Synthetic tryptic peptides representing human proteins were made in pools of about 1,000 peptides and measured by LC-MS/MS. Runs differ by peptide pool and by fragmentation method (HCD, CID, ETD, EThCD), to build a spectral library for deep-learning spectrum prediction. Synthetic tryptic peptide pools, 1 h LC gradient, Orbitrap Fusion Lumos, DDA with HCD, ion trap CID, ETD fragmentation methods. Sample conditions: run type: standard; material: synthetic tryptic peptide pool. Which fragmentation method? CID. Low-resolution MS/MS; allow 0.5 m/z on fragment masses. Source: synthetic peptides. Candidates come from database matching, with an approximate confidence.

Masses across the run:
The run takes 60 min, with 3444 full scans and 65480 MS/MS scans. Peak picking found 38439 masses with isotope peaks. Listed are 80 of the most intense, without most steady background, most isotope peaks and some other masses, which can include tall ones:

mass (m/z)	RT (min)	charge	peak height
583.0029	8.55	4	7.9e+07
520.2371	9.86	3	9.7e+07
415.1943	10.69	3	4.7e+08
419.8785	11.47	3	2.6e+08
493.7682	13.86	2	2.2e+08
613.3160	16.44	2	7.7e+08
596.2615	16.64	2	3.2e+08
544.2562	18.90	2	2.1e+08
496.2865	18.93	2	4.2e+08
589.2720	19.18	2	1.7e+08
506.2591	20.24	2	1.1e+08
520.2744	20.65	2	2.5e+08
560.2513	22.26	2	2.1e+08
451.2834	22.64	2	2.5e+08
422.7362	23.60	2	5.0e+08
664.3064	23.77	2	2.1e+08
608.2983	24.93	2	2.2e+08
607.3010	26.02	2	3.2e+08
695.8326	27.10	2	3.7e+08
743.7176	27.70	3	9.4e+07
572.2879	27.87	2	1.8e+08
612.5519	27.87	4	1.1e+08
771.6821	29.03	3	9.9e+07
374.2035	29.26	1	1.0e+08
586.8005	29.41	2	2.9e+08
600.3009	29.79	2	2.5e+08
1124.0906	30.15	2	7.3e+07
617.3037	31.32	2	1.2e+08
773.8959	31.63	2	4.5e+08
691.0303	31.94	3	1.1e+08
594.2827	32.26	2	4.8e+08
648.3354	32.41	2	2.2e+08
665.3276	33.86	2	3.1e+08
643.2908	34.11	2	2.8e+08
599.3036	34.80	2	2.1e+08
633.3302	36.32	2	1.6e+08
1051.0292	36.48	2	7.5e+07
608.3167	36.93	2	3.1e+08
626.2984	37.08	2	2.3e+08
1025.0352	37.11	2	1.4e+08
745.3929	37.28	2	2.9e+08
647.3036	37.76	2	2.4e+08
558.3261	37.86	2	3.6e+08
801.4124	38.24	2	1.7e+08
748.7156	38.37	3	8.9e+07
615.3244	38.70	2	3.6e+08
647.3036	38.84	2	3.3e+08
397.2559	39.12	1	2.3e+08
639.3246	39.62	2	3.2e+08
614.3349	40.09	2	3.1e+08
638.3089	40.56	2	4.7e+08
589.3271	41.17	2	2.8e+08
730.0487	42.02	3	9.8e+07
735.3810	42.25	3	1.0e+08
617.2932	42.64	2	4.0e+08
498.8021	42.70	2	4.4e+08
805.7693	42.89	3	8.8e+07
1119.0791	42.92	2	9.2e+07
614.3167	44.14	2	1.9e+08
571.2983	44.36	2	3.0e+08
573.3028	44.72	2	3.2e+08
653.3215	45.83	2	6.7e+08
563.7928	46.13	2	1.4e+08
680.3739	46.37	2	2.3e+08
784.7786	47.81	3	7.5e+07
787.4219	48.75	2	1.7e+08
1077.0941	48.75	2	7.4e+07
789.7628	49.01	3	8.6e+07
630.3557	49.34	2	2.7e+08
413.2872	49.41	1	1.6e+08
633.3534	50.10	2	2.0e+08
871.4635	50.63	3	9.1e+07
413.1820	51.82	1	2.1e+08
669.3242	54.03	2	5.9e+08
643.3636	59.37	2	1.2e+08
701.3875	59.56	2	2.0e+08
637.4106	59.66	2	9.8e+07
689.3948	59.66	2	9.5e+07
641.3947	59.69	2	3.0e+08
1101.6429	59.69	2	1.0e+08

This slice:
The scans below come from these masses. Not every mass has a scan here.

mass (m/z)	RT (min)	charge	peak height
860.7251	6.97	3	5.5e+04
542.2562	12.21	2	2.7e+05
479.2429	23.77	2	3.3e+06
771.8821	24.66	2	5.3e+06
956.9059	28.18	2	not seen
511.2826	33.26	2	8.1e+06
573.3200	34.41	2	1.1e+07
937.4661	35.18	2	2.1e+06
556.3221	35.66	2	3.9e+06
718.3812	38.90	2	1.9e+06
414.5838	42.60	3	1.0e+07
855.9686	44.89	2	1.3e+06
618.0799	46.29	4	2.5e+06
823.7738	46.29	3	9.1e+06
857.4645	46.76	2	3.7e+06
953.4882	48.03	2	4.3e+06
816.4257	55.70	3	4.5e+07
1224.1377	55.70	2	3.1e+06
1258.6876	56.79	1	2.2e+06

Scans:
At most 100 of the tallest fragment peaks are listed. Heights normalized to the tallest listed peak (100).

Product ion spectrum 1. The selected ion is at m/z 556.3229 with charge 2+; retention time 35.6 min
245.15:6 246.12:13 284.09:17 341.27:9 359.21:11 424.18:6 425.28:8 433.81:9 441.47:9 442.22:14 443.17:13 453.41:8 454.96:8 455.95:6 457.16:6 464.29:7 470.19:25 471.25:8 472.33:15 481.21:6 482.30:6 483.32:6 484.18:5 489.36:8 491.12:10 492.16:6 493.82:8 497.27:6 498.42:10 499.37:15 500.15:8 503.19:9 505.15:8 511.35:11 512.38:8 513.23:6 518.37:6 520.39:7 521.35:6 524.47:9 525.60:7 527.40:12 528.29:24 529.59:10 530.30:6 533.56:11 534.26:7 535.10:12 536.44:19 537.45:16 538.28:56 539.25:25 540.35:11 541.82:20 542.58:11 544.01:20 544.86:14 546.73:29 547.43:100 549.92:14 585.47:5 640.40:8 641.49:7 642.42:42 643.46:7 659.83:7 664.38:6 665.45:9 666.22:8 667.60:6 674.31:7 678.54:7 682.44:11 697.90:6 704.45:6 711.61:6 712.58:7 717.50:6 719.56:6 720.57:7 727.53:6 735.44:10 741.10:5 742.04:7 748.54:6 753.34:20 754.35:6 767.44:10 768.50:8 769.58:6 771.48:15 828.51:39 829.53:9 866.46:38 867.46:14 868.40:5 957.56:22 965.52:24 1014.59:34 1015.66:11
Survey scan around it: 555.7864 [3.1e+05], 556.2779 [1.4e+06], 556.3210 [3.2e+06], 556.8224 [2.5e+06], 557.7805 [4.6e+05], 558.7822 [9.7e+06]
Ranked matches:
* PGEGEGLLIVK | 99%
Assignments:
* 246.12 = y2
* 359.21 = y3
* 472.33 = y4
* 585.47 = y5
* 642.42 = y6
* 771.48 = y7
* 828.51 = y8
* 957.56 = y9
* 1014.59 = y10
* 284.09 = b3
* 470.19 = b5
* 640.40 = b7
* 753.34 = b8
* 866.46 = b9
* 965.52 = b10
* 735.44 = b8-H2O
* 442.22 = a5
* 341.27 = y3-H2O or b4
* 547.43 = parent-H2O(2+)
* 471.25 = b5+i
* 643.46 = y6+i
* 754.35 = b8+i
* 829.53 = y8+i
* 867.46 = b9+i
* 1015.66 = y10+i

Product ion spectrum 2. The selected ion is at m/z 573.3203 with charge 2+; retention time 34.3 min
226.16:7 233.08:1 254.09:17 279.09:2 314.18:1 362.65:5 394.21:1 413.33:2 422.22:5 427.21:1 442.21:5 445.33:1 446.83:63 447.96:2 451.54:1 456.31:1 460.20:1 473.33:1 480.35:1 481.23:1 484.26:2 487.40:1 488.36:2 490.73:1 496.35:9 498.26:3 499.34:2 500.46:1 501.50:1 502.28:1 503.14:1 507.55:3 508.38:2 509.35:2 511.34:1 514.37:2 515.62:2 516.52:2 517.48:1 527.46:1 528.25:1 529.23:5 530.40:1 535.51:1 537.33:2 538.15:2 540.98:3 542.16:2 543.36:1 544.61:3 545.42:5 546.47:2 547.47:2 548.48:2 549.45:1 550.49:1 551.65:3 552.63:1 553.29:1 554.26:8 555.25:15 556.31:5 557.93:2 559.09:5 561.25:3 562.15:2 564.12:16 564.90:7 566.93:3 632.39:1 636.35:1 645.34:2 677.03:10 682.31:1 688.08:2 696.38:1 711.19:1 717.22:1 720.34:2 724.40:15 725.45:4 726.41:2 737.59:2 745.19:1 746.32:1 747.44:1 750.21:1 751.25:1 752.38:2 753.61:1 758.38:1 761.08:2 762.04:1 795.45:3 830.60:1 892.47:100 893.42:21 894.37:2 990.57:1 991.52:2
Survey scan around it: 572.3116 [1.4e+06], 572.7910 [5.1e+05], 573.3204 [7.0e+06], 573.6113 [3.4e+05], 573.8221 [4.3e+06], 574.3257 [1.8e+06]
Ranked matches:
* GPVPAPLTSGLH | 99%
Assignments:
* 724.40 = y7
* 362.65 = y7(2+)
* 795.45 = y8
* 892.47 = y9
* 446.83 = y9(2+)
* 991.52 = y10
* 254.09 = b3
* 422.22 = b5
* 226.16 = a3
* 496.35 = y10(2+) or y5-H2O
* 564.12 = parent-H2O(2+)
* 725.45 = y7+i
* 893.42 = y9+i

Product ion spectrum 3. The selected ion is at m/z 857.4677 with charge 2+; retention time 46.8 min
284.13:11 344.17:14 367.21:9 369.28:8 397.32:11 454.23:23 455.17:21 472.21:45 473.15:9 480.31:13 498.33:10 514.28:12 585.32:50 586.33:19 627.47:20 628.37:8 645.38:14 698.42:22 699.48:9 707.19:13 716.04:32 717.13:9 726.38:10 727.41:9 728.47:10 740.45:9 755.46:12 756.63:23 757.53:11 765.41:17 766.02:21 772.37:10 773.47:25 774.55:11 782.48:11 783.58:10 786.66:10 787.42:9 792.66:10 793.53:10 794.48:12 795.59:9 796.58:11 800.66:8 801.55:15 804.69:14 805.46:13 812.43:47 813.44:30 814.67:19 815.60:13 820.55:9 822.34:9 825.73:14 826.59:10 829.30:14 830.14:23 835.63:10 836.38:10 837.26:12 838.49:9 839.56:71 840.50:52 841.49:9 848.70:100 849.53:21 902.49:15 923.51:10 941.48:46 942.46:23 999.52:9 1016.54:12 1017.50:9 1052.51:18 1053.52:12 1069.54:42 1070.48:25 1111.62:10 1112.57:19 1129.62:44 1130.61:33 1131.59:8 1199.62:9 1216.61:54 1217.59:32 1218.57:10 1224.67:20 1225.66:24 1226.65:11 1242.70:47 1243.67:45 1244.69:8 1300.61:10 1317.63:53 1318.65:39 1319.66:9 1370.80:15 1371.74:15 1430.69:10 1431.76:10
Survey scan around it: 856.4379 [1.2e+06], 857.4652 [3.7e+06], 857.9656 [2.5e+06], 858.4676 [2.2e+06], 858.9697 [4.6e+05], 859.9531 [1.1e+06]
Ranked matches:
* LAVLTFQENLIQTHS | 90%
Assignments:
* 344.17 = y3
* 472.21 = y4
* 585.32 = y5
* 698.42 = y6
* 812.43 = y7
* 941.48 = y8
* 1069.54 = y9
* 1216.61 = y10
* 1317.63 = y11
* 1430.69 = y12
* 716.04 = y12(2+)
* 765.41 = y13(2+)
* 284.13 = b3
* 397.32 = b4
* 498.33 = b5
* 645.38 = b6
* 773.47 = b7
* 902.49 = b8
* 1016.54 = b9
* 1129.62 = b10
* 1242.70 = b11
* 1370.80 = b12
* 454.23 = y4-H2O
* 923.51 = y8-H2O
* 1052.51 = y9-NH3
* 1199.62 = y10-NH3
* 1300.61 = y11-NH3
* 480.31 = b5-H2O
* 627.47 = b6-H2O
* 755.46 = b7-H2O
* 999.52 = b9-NH3
* 1111.62 = b10-H2O
* 1112.57 = b10-NH3
* 1224.67 = b11-H2O
* 1225.66 = b11-NH3
* 369.28 = a4
* 848.70 = parent-H2O(2+)
* 473.15 = y4+i
* 586.33 = y5+i
* 628.37 = b6-H2O+i
* 699.48 = y6+i
* 774.55 = b7+i
* 813.44 = y7+i
* 942.46 = y8+i
* 1017.50 = b9+i
* 1053.52 = y9-NH3+i
* 1070.48 = y9+i
* 1130.61 = b10+i
* 1217.59 = y10+i
* 1226.65 = b11-NH3+i
* 1243.67 = b11+i
* 1318.65 = y11+i
* 1371.74 = b12+i
* 1431.76 = y12+i

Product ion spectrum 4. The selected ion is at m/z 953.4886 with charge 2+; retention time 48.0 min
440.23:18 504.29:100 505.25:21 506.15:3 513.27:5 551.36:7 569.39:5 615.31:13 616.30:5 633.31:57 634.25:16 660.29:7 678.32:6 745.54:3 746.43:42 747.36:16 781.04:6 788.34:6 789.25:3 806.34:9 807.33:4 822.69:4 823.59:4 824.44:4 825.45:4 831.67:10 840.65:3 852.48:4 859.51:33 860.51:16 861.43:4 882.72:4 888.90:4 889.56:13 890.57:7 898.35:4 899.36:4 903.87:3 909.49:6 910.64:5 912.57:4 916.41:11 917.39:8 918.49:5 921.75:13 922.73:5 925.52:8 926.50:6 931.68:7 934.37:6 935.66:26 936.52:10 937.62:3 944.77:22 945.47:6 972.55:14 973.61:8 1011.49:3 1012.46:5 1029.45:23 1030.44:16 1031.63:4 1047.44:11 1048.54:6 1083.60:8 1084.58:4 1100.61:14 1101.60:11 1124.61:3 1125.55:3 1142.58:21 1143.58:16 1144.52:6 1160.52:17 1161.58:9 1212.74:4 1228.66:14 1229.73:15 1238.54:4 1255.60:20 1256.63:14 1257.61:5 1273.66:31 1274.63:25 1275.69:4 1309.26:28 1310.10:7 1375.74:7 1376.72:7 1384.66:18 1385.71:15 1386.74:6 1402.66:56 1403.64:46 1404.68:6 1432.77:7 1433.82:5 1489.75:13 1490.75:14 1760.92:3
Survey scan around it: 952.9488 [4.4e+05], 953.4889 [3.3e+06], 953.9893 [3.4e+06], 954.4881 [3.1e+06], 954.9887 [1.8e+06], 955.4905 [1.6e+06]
Ranked matches:
* EDTAGGFQQLLLEPM[Oxidation]LK | 99%
Assignments:
* 504.29 = y4
* 633.31 = y5
* 746.43 = y6
* 859.51 = y7
* 972.55 = y8
* 1100.61 = y9
* 1228.66 = y10
* 1375.74 = y11
* 1432.77 = y12
* 1489.75 = y13
* 745.54 = y13(2+)
* 781.04 = y14(2+)
* 831.67 = y15(2+)
* 678.32 = b7
* 806.34 = b8
* 934.37 = b9
* 1047.44 = b10
* 1160.52 = b11
* 1273.66 = b12
* 1402.66 = b13
* 615.31 = y5-H2O
* 1083.60 = y9-NH3
* 513.27 = b6-H2O
* 660.29 = b7-H2O
* 788.34 = b8-H2O
* 916.41 = b9-H2O
* 1029.45 = b10-H2O
* 1142.58 = b11-H2O
* 1255.60 = b12-H2O
* 1384.66 = b13-H2O
* 944.77 = parent-H2O(2+)
* 505.25 = y4+i
* 634.25 = y5+i
* 747.36 = y6+i
* 807.33 = b8+i
* 860.51 = y7+i
* 973.61 = y8+i
* 1048.54 = b10+i
* 1084.58 = y9-NH3+i
* 1101.60 = y9+i
* 1161.58 = b11+i
* 1274.63 = b12+i
* 1376.72 = y11+i
* 1403.64 = b13+i
* 1433.82 = y12+i
* 1490.75 = y13+i

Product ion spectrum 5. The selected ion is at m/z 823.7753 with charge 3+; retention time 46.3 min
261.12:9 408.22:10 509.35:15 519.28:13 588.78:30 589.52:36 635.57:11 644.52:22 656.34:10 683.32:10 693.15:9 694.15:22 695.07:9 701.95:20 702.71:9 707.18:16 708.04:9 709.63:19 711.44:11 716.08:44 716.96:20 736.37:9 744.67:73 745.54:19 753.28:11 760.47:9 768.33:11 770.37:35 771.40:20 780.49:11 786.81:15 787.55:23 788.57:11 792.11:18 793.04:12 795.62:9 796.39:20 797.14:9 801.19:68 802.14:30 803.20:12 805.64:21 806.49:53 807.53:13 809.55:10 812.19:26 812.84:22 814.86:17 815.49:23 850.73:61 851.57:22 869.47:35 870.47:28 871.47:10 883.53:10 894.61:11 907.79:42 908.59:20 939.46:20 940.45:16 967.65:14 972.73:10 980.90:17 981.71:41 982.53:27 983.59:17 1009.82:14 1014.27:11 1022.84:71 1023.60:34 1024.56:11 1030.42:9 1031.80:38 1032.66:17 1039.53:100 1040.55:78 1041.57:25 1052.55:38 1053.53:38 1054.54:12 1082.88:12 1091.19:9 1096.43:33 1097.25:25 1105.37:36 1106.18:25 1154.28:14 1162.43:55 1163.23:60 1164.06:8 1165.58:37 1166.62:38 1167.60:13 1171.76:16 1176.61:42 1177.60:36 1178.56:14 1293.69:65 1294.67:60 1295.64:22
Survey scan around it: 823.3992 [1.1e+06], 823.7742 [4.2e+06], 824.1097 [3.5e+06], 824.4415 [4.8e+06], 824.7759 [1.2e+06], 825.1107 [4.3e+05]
Ranked matches:
* SYYLRGAGALLQHGLVNFTFNK | 99%
Assignments:
* 261.12 = y2
* 408.22 = y3
* 509.35 = y4
* 656.34 = y5
* 770.37 = y6
* 869.47 = y7
* 982.53 = y8
* 1039.53 = y9
* 1176.61 = y10
* 588.78 = y10(2+)
* 709.63 = y12(2+)
* 683.32 = b5
* 939.46 = b9
* 1052.55 = b10
* 1165.58 = b11
* 1293.69 = b12
* 716.08 = b13(2+)
* 744.67 = b14(2+)
* 850.73 = b16(2+)
* 907.79 = b17(2+)
* 1031.80 = b19(2+)
* 1105.37 = b20(2+)
* 1162.43 = b21(2+)
* 801.19 = b15(2+) or y14(2+)
* 771.40 = y6+i
* 983.59 = y8+i
* 1040.55 = y9+i
* 1177.60 = y10+i
* 1294.67 = b12+i

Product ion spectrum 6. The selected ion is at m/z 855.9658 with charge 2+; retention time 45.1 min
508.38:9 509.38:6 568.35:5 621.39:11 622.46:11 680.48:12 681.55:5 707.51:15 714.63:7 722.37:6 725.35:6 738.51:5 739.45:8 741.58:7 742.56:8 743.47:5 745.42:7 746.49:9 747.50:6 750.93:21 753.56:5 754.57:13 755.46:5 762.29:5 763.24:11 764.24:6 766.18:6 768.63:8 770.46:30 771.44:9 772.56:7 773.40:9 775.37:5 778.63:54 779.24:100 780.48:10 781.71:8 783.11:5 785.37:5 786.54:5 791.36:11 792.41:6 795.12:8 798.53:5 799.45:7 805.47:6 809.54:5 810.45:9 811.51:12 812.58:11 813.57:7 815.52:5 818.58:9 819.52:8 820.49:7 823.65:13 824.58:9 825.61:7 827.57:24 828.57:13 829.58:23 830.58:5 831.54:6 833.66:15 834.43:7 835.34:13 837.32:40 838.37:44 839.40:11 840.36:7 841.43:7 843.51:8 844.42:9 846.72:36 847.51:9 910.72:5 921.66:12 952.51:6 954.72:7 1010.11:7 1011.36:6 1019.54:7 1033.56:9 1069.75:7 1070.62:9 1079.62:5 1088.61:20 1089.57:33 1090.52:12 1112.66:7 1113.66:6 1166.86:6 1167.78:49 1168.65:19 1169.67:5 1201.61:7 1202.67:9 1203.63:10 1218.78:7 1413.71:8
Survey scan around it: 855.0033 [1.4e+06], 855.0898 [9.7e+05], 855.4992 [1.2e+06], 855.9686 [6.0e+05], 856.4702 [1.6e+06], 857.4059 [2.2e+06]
Ranked matches: no reliable match

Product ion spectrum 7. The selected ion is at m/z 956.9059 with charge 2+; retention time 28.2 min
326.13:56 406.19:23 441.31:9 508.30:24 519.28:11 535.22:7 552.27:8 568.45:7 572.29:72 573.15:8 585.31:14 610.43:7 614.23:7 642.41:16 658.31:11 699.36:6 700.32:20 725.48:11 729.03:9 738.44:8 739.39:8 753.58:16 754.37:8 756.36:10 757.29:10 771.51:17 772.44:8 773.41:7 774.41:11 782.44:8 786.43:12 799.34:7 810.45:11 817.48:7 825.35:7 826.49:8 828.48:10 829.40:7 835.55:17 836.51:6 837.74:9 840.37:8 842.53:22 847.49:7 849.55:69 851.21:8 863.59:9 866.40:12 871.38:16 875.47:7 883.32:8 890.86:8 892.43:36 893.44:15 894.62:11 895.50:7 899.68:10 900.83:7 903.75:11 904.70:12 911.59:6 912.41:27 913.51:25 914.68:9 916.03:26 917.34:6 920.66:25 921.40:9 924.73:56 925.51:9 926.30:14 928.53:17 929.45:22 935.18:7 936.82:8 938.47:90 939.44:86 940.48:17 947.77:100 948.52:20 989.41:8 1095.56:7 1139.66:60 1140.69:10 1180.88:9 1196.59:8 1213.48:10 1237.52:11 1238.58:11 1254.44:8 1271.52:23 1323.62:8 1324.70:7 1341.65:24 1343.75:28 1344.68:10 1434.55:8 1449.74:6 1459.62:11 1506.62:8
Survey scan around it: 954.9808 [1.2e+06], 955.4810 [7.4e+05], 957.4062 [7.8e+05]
Ranked matches:
* GGGHVAYGPQGNGC[Carbamidomethyl]FSQGY | 98%
Assignments:
* 989.41 = y9
* 1271.52 = y12
* 1434.55 = y13
* 871.38 = y16(2+)
* 928.53 = y18(2+)
* 642.41 = b7
* 699.36 = b8
* 1095.56 = b12
* 1459.62 = b15
* 1254.44 = y12-NH3
* 614.23 = a7
* 947.77 = parent-H2O(2+)

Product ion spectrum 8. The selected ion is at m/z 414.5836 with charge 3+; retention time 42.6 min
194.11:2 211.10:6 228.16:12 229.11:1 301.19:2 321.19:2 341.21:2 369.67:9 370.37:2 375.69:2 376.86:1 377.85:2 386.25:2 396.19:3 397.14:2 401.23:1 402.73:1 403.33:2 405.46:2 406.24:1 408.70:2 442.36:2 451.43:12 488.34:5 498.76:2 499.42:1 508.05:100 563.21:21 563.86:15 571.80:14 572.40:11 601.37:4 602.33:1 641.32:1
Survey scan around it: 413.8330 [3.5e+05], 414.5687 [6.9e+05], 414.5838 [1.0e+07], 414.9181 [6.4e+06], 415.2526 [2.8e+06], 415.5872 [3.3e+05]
Ranked matches:
* VQLYHLSLRL | 99%
Assignments:
* 488.34 = y4
* 601.37 = y5
* 369.67 = y6(2+)
* 451.43 = y7(2+)
* 508.05 = y8(2+)
* 571.80 = y9(2+)
* 228.16 = b2
* 321.19 = b5(2+)
* 442.36 = y7-H2O(2+)
* 211.10 = b2-NH3
* 563.21 = y9-H2O(2+) or y9-NH3(2+)
* 602.33 = y5+i

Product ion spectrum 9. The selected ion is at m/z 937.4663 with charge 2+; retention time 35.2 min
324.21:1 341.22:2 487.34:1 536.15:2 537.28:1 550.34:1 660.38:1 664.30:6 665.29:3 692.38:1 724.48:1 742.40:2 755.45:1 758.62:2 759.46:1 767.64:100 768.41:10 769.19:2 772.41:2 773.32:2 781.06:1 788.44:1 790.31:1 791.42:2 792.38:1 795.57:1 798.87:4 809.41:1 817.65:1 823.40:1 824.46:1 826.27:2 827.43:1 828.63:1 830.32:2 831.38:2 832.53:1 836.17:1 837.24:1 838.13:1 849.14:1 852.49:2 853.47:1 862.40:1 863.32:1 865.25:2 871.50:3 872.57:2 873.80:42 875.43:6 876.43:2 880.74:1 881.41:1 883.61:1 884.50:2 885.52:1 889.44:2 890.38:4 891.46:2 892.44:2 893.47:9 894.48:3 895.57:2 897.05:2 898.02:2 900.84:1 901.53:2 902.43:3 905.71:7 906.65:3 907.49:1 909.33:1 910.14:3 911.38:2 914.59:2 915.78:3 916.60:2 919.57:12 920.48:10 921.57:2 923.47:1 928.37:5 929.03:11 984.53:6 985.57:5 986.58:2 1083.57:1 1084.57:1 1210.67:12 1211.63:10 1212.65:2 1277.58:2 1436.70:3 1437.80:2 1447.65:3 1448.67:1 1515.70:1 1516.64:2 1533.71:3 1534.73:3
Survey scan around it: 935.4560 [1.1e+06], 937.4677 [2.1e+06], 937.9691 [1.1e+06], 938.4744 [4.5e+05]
Ranked matches:
* GAPDPPEPEPDTALLQAR | 99%
Assignments:
* 772.41 = y7
* 984.53 = y9
* 1210.67 = y11
* 1436.70 = y13
* 1533.71 = y14
* 767.64 = y14(2+)
* 873.80 = y16(2+)
* 341.22 = b4
* 664.30 = b7
* 890.38 = b9
* 928.37 = parent-H2O(2+)
* 665.29 = b7+i
* 891.46 = b9+i
* 1211.63 = y11+i
* 1437.80 = y13+i
* 1534.73 = y14+i

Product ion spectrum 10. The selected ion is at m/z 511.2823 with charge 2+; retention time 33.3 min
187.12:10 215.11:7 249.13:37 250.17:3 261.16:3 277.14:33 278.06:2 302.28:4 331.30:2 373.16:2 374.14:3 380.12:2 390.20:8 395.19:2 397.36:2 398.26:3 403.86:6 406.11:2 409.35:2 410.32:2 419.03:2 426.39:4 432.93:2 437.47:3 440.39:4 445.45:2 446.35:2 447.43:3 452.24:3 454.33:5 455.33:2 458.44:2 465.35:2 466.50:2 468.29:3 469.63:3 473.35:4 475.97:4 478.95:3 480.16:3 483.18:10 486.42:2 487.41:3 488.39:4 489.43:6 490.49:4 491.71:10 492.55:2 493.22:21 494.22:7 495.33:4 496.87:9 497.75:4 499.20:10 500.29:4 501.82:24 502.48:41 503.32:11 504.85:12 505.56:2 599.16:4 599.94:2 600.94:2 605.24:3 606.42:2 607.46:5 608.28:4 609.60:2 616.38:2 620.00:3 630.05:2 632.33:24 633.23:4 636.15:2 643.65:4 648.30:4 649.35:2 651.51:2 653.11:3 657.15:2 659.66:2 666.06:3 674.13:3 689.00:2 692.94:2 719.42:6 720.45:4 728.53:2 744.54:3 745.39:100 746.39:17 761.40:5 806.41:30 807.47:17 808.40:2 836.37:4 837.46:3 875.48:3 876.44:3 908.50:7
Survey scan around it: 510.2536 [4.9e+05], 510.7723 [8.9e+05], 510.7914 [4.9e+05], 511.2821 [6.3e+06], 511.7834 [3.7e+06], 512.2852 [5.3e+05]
Ranked matches:
* LYLEELNK | 99%
Assignments:
* 261.16 = y2
* 374.14 = y3
* 503.32 = y4
* 632.33 = y5
* 745.39 = y6
* 908.50 = y7
* 277.14 = b2
* 390.20 = b3
* 648.30 = b5
* 761.40 = b6
* 875.48 = b7
* 249.13 = a2
* 502.48 = parent-H2O(2+)
* 633.23 = y5+i
* 746.39 = y6+i

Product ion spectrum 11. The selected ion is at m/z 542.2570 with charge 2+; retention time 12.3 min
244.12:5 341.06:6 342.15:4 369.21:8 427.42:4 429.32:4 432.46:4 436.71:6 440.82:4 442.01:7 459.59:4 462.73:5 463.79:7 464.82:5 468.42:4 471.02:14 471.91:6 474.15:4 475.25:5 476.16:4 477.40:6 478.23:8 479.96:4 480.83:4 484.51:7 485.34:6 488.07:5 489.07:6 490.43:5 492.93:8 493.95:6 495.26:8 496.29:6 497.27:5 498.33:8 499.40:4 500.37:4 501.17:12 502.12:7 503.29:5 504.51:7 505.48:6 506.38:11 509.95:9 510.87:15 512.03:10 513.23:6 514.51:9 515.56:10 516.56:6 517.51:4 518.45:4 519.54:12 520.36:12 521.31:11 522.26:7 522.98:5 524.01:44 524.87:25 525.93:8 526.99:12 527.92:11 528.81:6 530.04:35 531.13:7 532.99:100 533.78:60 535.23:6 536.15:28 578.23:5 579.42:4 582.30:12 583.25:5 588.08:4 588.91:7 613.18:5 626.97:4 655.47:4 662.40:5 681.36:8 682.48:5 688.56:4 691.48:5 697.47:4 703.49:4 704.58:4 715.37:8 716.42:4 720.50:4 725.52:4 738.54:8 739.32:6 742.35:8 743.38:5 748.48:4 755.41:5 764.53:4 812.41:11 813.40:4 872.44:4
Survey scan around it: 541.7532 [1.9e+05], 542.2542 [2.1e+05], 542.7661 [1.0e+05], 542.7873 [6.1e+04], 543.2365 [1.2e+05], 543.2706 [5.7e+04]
Ranked matches:
* AAAGAEDEPPR | 75%
Assignments:
* 369.21 = y3
* 498.33 = y4
* 742.35 = y6
* 715.37 = b8
* 812.41 = b9
* 532.99 = parent-H2O(2+)
* 716.42 = b8+i

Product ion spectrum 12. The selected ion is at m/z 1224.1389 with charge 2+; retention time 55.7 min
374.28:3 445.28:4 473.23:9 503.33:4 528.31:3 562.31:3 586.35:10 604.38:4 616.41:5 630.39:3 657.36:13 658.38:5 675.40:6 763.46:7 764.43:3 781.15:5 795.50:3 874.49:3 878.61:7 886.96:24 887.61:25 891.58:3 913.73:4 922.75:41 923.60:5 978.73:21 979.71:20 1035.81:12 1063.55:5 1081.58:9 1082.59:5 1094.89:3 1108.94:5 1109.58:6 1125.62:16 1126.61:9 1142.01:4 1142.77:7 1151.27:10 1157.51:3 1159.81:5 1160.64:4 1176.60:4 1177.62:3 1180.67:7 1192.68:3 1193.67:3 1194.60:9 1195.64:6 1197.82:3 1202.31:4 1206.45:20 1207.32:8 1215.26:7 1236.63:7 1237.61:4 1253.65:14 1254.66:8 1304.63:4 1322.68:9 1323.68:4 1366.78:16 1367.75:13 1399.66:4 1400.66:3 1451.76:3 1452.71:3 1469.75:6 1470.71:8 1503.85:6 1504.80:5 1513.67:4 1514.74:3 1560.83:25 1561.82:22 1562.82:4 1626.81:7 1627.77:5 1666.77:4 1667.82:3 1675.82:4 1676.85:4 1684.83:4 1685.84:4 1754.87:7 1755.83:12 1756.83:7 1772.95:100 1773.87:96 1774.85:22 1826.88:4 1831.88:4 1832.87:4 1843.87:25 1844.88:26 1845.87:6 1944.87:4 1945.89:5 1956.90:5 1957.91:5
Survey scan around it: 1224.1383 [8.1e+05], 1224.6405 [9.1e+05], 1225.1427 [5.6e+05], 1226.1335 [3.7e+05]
Ranked matches:
* ETFLLAPDGHLQFSQFLENLK | 99%
Assignments:
* 374.28 = y3
* 503.33 = y4
* 616.41 = y5
* 763.46 = y6
* 891.58 = y7
* 1125.62 = y9
* 1253.65 = y10
* 1366.78 = y11
* 1503.85 = y12
* 1560.83 = y13
* 1675.82 = y14
* 1772.95 = y15
* 886.96 = y15(2+)
* 1843.87 = y16
* 922.75 = y16(2+)
* 1035.81 = y18(2+)
* 1159.81 = y20(2+)
* 604.38 = b5
* 675.40 = b6
* 887.61 = b8
* 1081.58 = b10
* 1194.60 = b11
* 1322.68 = b12
* 1469.75 = b13
* 1684.83 = b15
* 1831.88 = b16
* 1944.87 = b17
* 874.49 = y7-NH3
* 1236.63 = y10-NH3
* 1754.87 = y15-H2O
* 1755.83 = y15-NH3
* 1826.88 = y16-NH3
* 473.23 = b4-H2O
* 586.35 = b5-H2O
* 657.36 = b6-H2O
* 1063.55 = b10-H2O
* 1176.60 = b11-H2O
* 1304.63 = b12-H2O
* 1451.76 = b13-H2O
* 1666.77 = b15-H2O
* 1215.26 = parent-H2O(2+)
* 764.43 = y6+i
* 1082.59 = b10+i
* 1126.61 = y9+i
* 1177.62 = b11-H2O+i
* 1195.64 = b11+i
* 1237.61 = y10-NH3+i
* 1254.66 = y10+i
* 1323.68 = b12+i
* 1367.75 = y11+i
* 1504.80 = y12+i
* 1561.82 = y13+i
* 1676.85 = y14+i
* 1685.84 = b15+i
* 1756.83 = y15-NH3+i
* 1773.87 = y15+i
* 1832.87 = b16+i
* 1844.88 = y16+i
* 1945.89 = b17+i

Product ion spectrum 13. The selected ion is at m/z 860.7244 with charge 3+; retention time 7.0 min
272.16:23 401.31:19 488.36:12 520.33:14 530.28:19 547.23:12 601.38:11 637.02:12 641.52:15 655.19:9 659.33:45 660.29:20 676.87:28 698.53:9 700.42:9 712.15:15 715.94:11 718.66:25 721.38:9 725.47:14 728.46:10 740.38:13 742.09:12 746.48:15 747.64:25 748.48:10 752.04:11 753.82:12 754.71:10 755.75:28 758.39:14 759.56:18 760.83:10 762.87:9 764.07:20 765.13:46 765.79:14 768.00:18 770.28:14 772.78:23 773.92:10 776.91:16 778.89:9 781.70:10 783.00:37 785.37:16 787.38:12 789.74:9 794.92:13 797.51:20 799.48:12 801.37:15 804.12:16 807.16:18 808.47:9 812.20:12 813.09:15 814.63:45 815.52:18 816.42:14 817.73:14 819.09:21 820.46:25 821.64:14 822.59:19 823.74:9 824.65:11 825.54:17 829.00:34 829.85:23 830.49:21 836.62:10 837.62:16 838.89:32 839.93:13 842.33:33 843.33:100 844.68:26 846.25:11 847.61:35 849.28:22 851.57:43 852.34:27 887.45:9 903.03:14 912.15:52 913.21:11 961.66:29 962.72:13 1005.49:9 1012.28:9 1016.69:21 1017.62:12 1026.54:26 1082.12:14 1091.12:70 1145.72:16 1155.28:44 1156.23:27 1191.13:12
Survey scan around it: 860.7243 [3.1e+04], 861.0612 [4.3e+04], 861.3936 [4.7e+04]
Ranked matches:
* VTEGTIREEQEYEEEVEEEPR | 99%
Assignments:
* 272.16 = y2
* 401.31 = y3
* 530.28 = y4
* 659.33 = y5
* 758.39 = y6
* 887.45 = y7
* 488.36 = b5
* 601.38 = b6
* 637.02 = b11(2+)
* 783.00 = b13(2+)
* 847.61 = b14(2+)
* 912.15 = b15(2+)
* 961.66 = b16(2+)
* 1155.28 = b19(2+)
* 740.38 = y6-H2O or b7-NH3
* 660.29 = y5+i

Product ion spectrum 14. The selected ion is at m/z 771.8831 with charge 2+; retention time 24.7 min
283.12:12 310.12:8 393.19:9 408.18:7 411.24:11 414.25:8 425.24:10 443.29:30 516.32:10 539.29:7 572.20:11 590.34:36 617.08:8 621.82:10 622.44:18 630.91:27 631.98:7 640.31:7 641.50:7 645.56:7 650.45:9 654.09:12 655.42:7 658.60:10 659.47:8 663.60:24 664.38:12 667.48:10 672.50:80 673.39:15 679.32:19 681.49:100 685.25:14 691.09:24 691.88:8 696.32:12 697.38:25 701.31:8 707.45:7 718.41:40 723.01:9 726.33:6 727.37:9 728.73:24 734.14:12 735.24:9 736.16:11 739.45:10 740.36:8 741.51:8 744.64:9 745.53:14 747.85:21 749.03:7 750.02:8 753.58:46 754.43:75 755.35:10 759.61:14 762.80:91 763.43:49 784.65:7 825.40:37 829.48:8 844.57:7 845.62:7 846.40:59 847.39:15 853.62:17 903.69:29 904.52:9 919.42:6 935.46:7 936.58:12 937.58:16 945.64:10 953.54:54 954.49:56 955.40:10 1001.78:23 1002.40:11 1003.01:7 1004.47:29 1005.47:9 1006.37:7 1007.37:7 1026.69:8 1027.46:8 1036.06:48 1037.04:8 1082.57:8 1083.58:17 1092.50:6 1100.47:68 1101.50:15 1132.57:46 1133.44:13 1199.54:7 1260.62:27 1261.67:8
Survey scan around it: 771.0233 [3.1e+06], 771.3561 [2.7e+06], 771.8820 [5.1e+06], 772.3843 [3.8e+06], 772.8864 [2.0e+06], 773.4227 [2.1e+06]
Ranked matches:
* KNTVFQQGTQQTY | 99%
Assignments:
* 283.12 = y2
* 411.24 = y3
* 539.29 = y4
* 640.31 = y5
* 697.38 = y6
* 825.40 = y7
* 953.54 = y8
* 1100.47 = y9
* 1199.54 = y10
* 443.29 = b4
* 590.34 = b5
* 718.41 = b6
* 846.40 = b7
* 1004.47 = b9
* 1132.57 = b10
* 1260.62 = b11
* 681.49 = b12(2+)
* 393.19 = y3-H2O
* 679.32 = y6-H2O
* 935.46 = y8-H2O
* 425.24 = b4-H2O
* 701.31 = b6-NH3
* 829.48 = b7-NH3
* 762.80 = parent-H2O(2+)
* 847.39 = b7+i
* 1005.47 = b9+i
* 1101.50 = y9+i
* 1133.44 = b10+i
* 1261.67 = b11+i

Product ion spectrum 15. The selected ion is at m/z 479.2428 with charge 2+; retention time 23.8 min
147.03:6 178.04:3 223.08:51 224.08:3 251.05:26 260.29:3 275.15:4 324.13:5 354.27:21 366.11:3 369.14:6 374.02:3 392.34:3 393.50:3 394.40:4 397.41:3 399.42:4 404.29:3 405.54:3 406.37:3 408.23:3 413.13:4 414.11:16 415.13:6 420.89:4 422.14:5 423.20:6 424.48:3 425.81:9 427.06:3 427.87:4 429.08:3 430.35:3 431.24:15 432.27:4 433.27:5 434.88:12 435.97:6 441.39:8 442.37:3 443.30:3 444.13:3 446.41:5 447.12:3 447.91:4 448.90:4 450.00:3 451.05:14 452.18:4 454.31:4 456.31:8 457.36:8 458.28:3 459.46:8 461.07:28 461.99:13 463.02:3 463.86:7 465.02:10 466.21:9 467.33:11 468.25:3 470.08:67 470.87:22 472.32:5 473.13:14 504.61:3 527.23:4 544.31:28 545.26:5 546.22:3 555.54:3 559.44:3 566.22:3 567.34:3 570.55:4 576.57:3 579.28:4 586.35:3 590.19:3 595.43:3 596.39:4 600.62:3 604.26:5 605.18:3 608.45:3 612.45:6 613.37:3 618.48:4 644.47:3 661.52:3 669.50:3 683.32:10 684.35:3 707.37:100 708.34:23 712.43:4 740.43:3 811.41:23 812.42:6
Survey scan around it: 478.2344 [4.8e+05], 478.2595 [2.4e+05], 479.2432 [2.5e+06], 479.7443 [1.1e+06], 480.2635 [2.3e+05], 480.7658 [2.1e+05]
Ranked matches:
* SYYLRGAGA | 99%
Assignments:
* 147.03 = y2
* 275.15 = y4
* 431.24 = y5
* 544.31 = y6
* 707.37 = y7
* 354.27 = y7(2+)
* 251.05 = b2
* 414.11 = b3
* 527.23 = b4
* 683.32 = b5
* 740.43 = b6
* 811.41 = b7
* 434.88 = b8(2+)
* 223.08 = a2
* 470.08 = parent-H2O(2+)
* 432.27 = y5+i
* 545.26 = y6+i
* 684.35 = b5+i
* 708.34 = y7+i
* 812.42 = b7+i

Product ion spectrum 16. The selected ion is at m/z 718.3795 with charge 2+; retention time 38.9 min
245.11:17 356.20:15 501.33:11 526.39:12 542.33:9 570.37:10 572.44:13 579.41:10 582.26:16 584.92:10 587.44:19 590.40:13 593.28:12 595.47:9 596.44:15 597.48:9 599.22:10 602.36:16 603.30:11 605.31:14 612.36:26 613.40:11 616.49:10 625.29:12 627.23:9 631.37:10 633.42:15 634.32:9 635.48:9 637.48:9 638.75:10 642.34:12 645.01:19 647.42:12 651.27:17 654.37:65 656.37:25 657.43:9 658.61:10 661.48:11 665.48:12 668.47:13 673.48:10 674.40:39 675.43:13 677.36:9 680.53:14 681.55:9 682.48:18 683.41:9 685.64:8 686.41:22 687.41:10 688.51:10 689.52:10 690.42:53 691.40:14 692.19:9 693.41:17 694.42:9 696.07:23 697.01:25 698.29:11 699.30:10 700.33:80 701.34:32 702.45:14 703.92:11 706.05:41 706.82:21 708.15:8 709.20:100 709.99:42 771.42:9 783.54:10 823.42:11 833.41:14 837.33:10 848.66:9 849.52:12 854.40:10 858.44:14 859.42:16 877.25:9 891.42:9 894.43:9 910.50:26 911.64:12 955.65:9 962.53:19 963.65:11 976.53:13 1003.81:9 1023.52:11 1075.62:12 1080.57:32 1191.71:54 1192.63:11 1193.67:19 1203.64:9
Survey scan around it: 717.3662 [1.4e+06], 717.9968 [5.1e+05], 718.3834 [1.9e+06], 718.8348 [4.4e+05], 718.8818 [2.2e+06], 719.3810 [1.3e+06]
Ranked matches:
* NQLGLSLQSHLPE | 99%
Assignments:
* 245.11 = y2
* 582.26 = y5
* 823.42 = y7
* 910.50 = y8
* 1023.52 = y9
* 1080.57 = y10
* 1193.67 = y11
* 661.48 = y12(2+)
* 356.20 = b3
* 526.39 = b5
* 854.40 = b8
* 1191.71 = b11
* 709.20 = parent-H2O(2+)
* 911.64 = y8+i
* 1192.63 = b11+i

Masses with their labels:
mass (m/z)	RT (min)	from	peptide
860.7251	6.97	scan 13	VTEGTIREEQEYEEEVEEEPR
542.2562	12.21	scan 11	AAAGAEDEPPR (uncertain)
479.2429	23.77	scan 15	SYYLRGAGA
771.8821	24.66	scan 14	KNTVFQQGTQQTY
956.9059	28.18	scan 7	GGGHVAYGPQGNGC[Carbamidomethyl]FSQGY
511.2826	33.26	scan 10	LYLEELNK
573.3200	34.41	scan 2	GPVPAPLTSGLH
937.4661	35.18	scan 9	GAPDPPEPEPDTALLQAR
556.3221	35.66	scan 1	PGEGEGLLIVK
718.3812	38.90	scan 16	NQLGLSLQSHLPE
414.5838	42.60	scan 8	VQLYHLSLRL
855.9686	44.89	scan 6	not assigned
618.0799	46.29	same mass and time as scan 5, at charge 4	SYYLRGAGALLQHGLVNFTFNK
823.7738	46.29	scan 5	SYYLRGAGALLQHGLVNFTFNK
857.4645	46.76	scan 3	LAVLTFQENLIQTHS
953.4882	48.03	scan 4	EDTAGGFQQLLLEPM[Oxidation]LK
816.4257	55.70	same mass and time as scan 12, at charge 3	ETFLLAPDGHLQFSQFLENLK
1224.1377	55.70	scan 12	ETFLLAPDGHLQFSQFLENLK
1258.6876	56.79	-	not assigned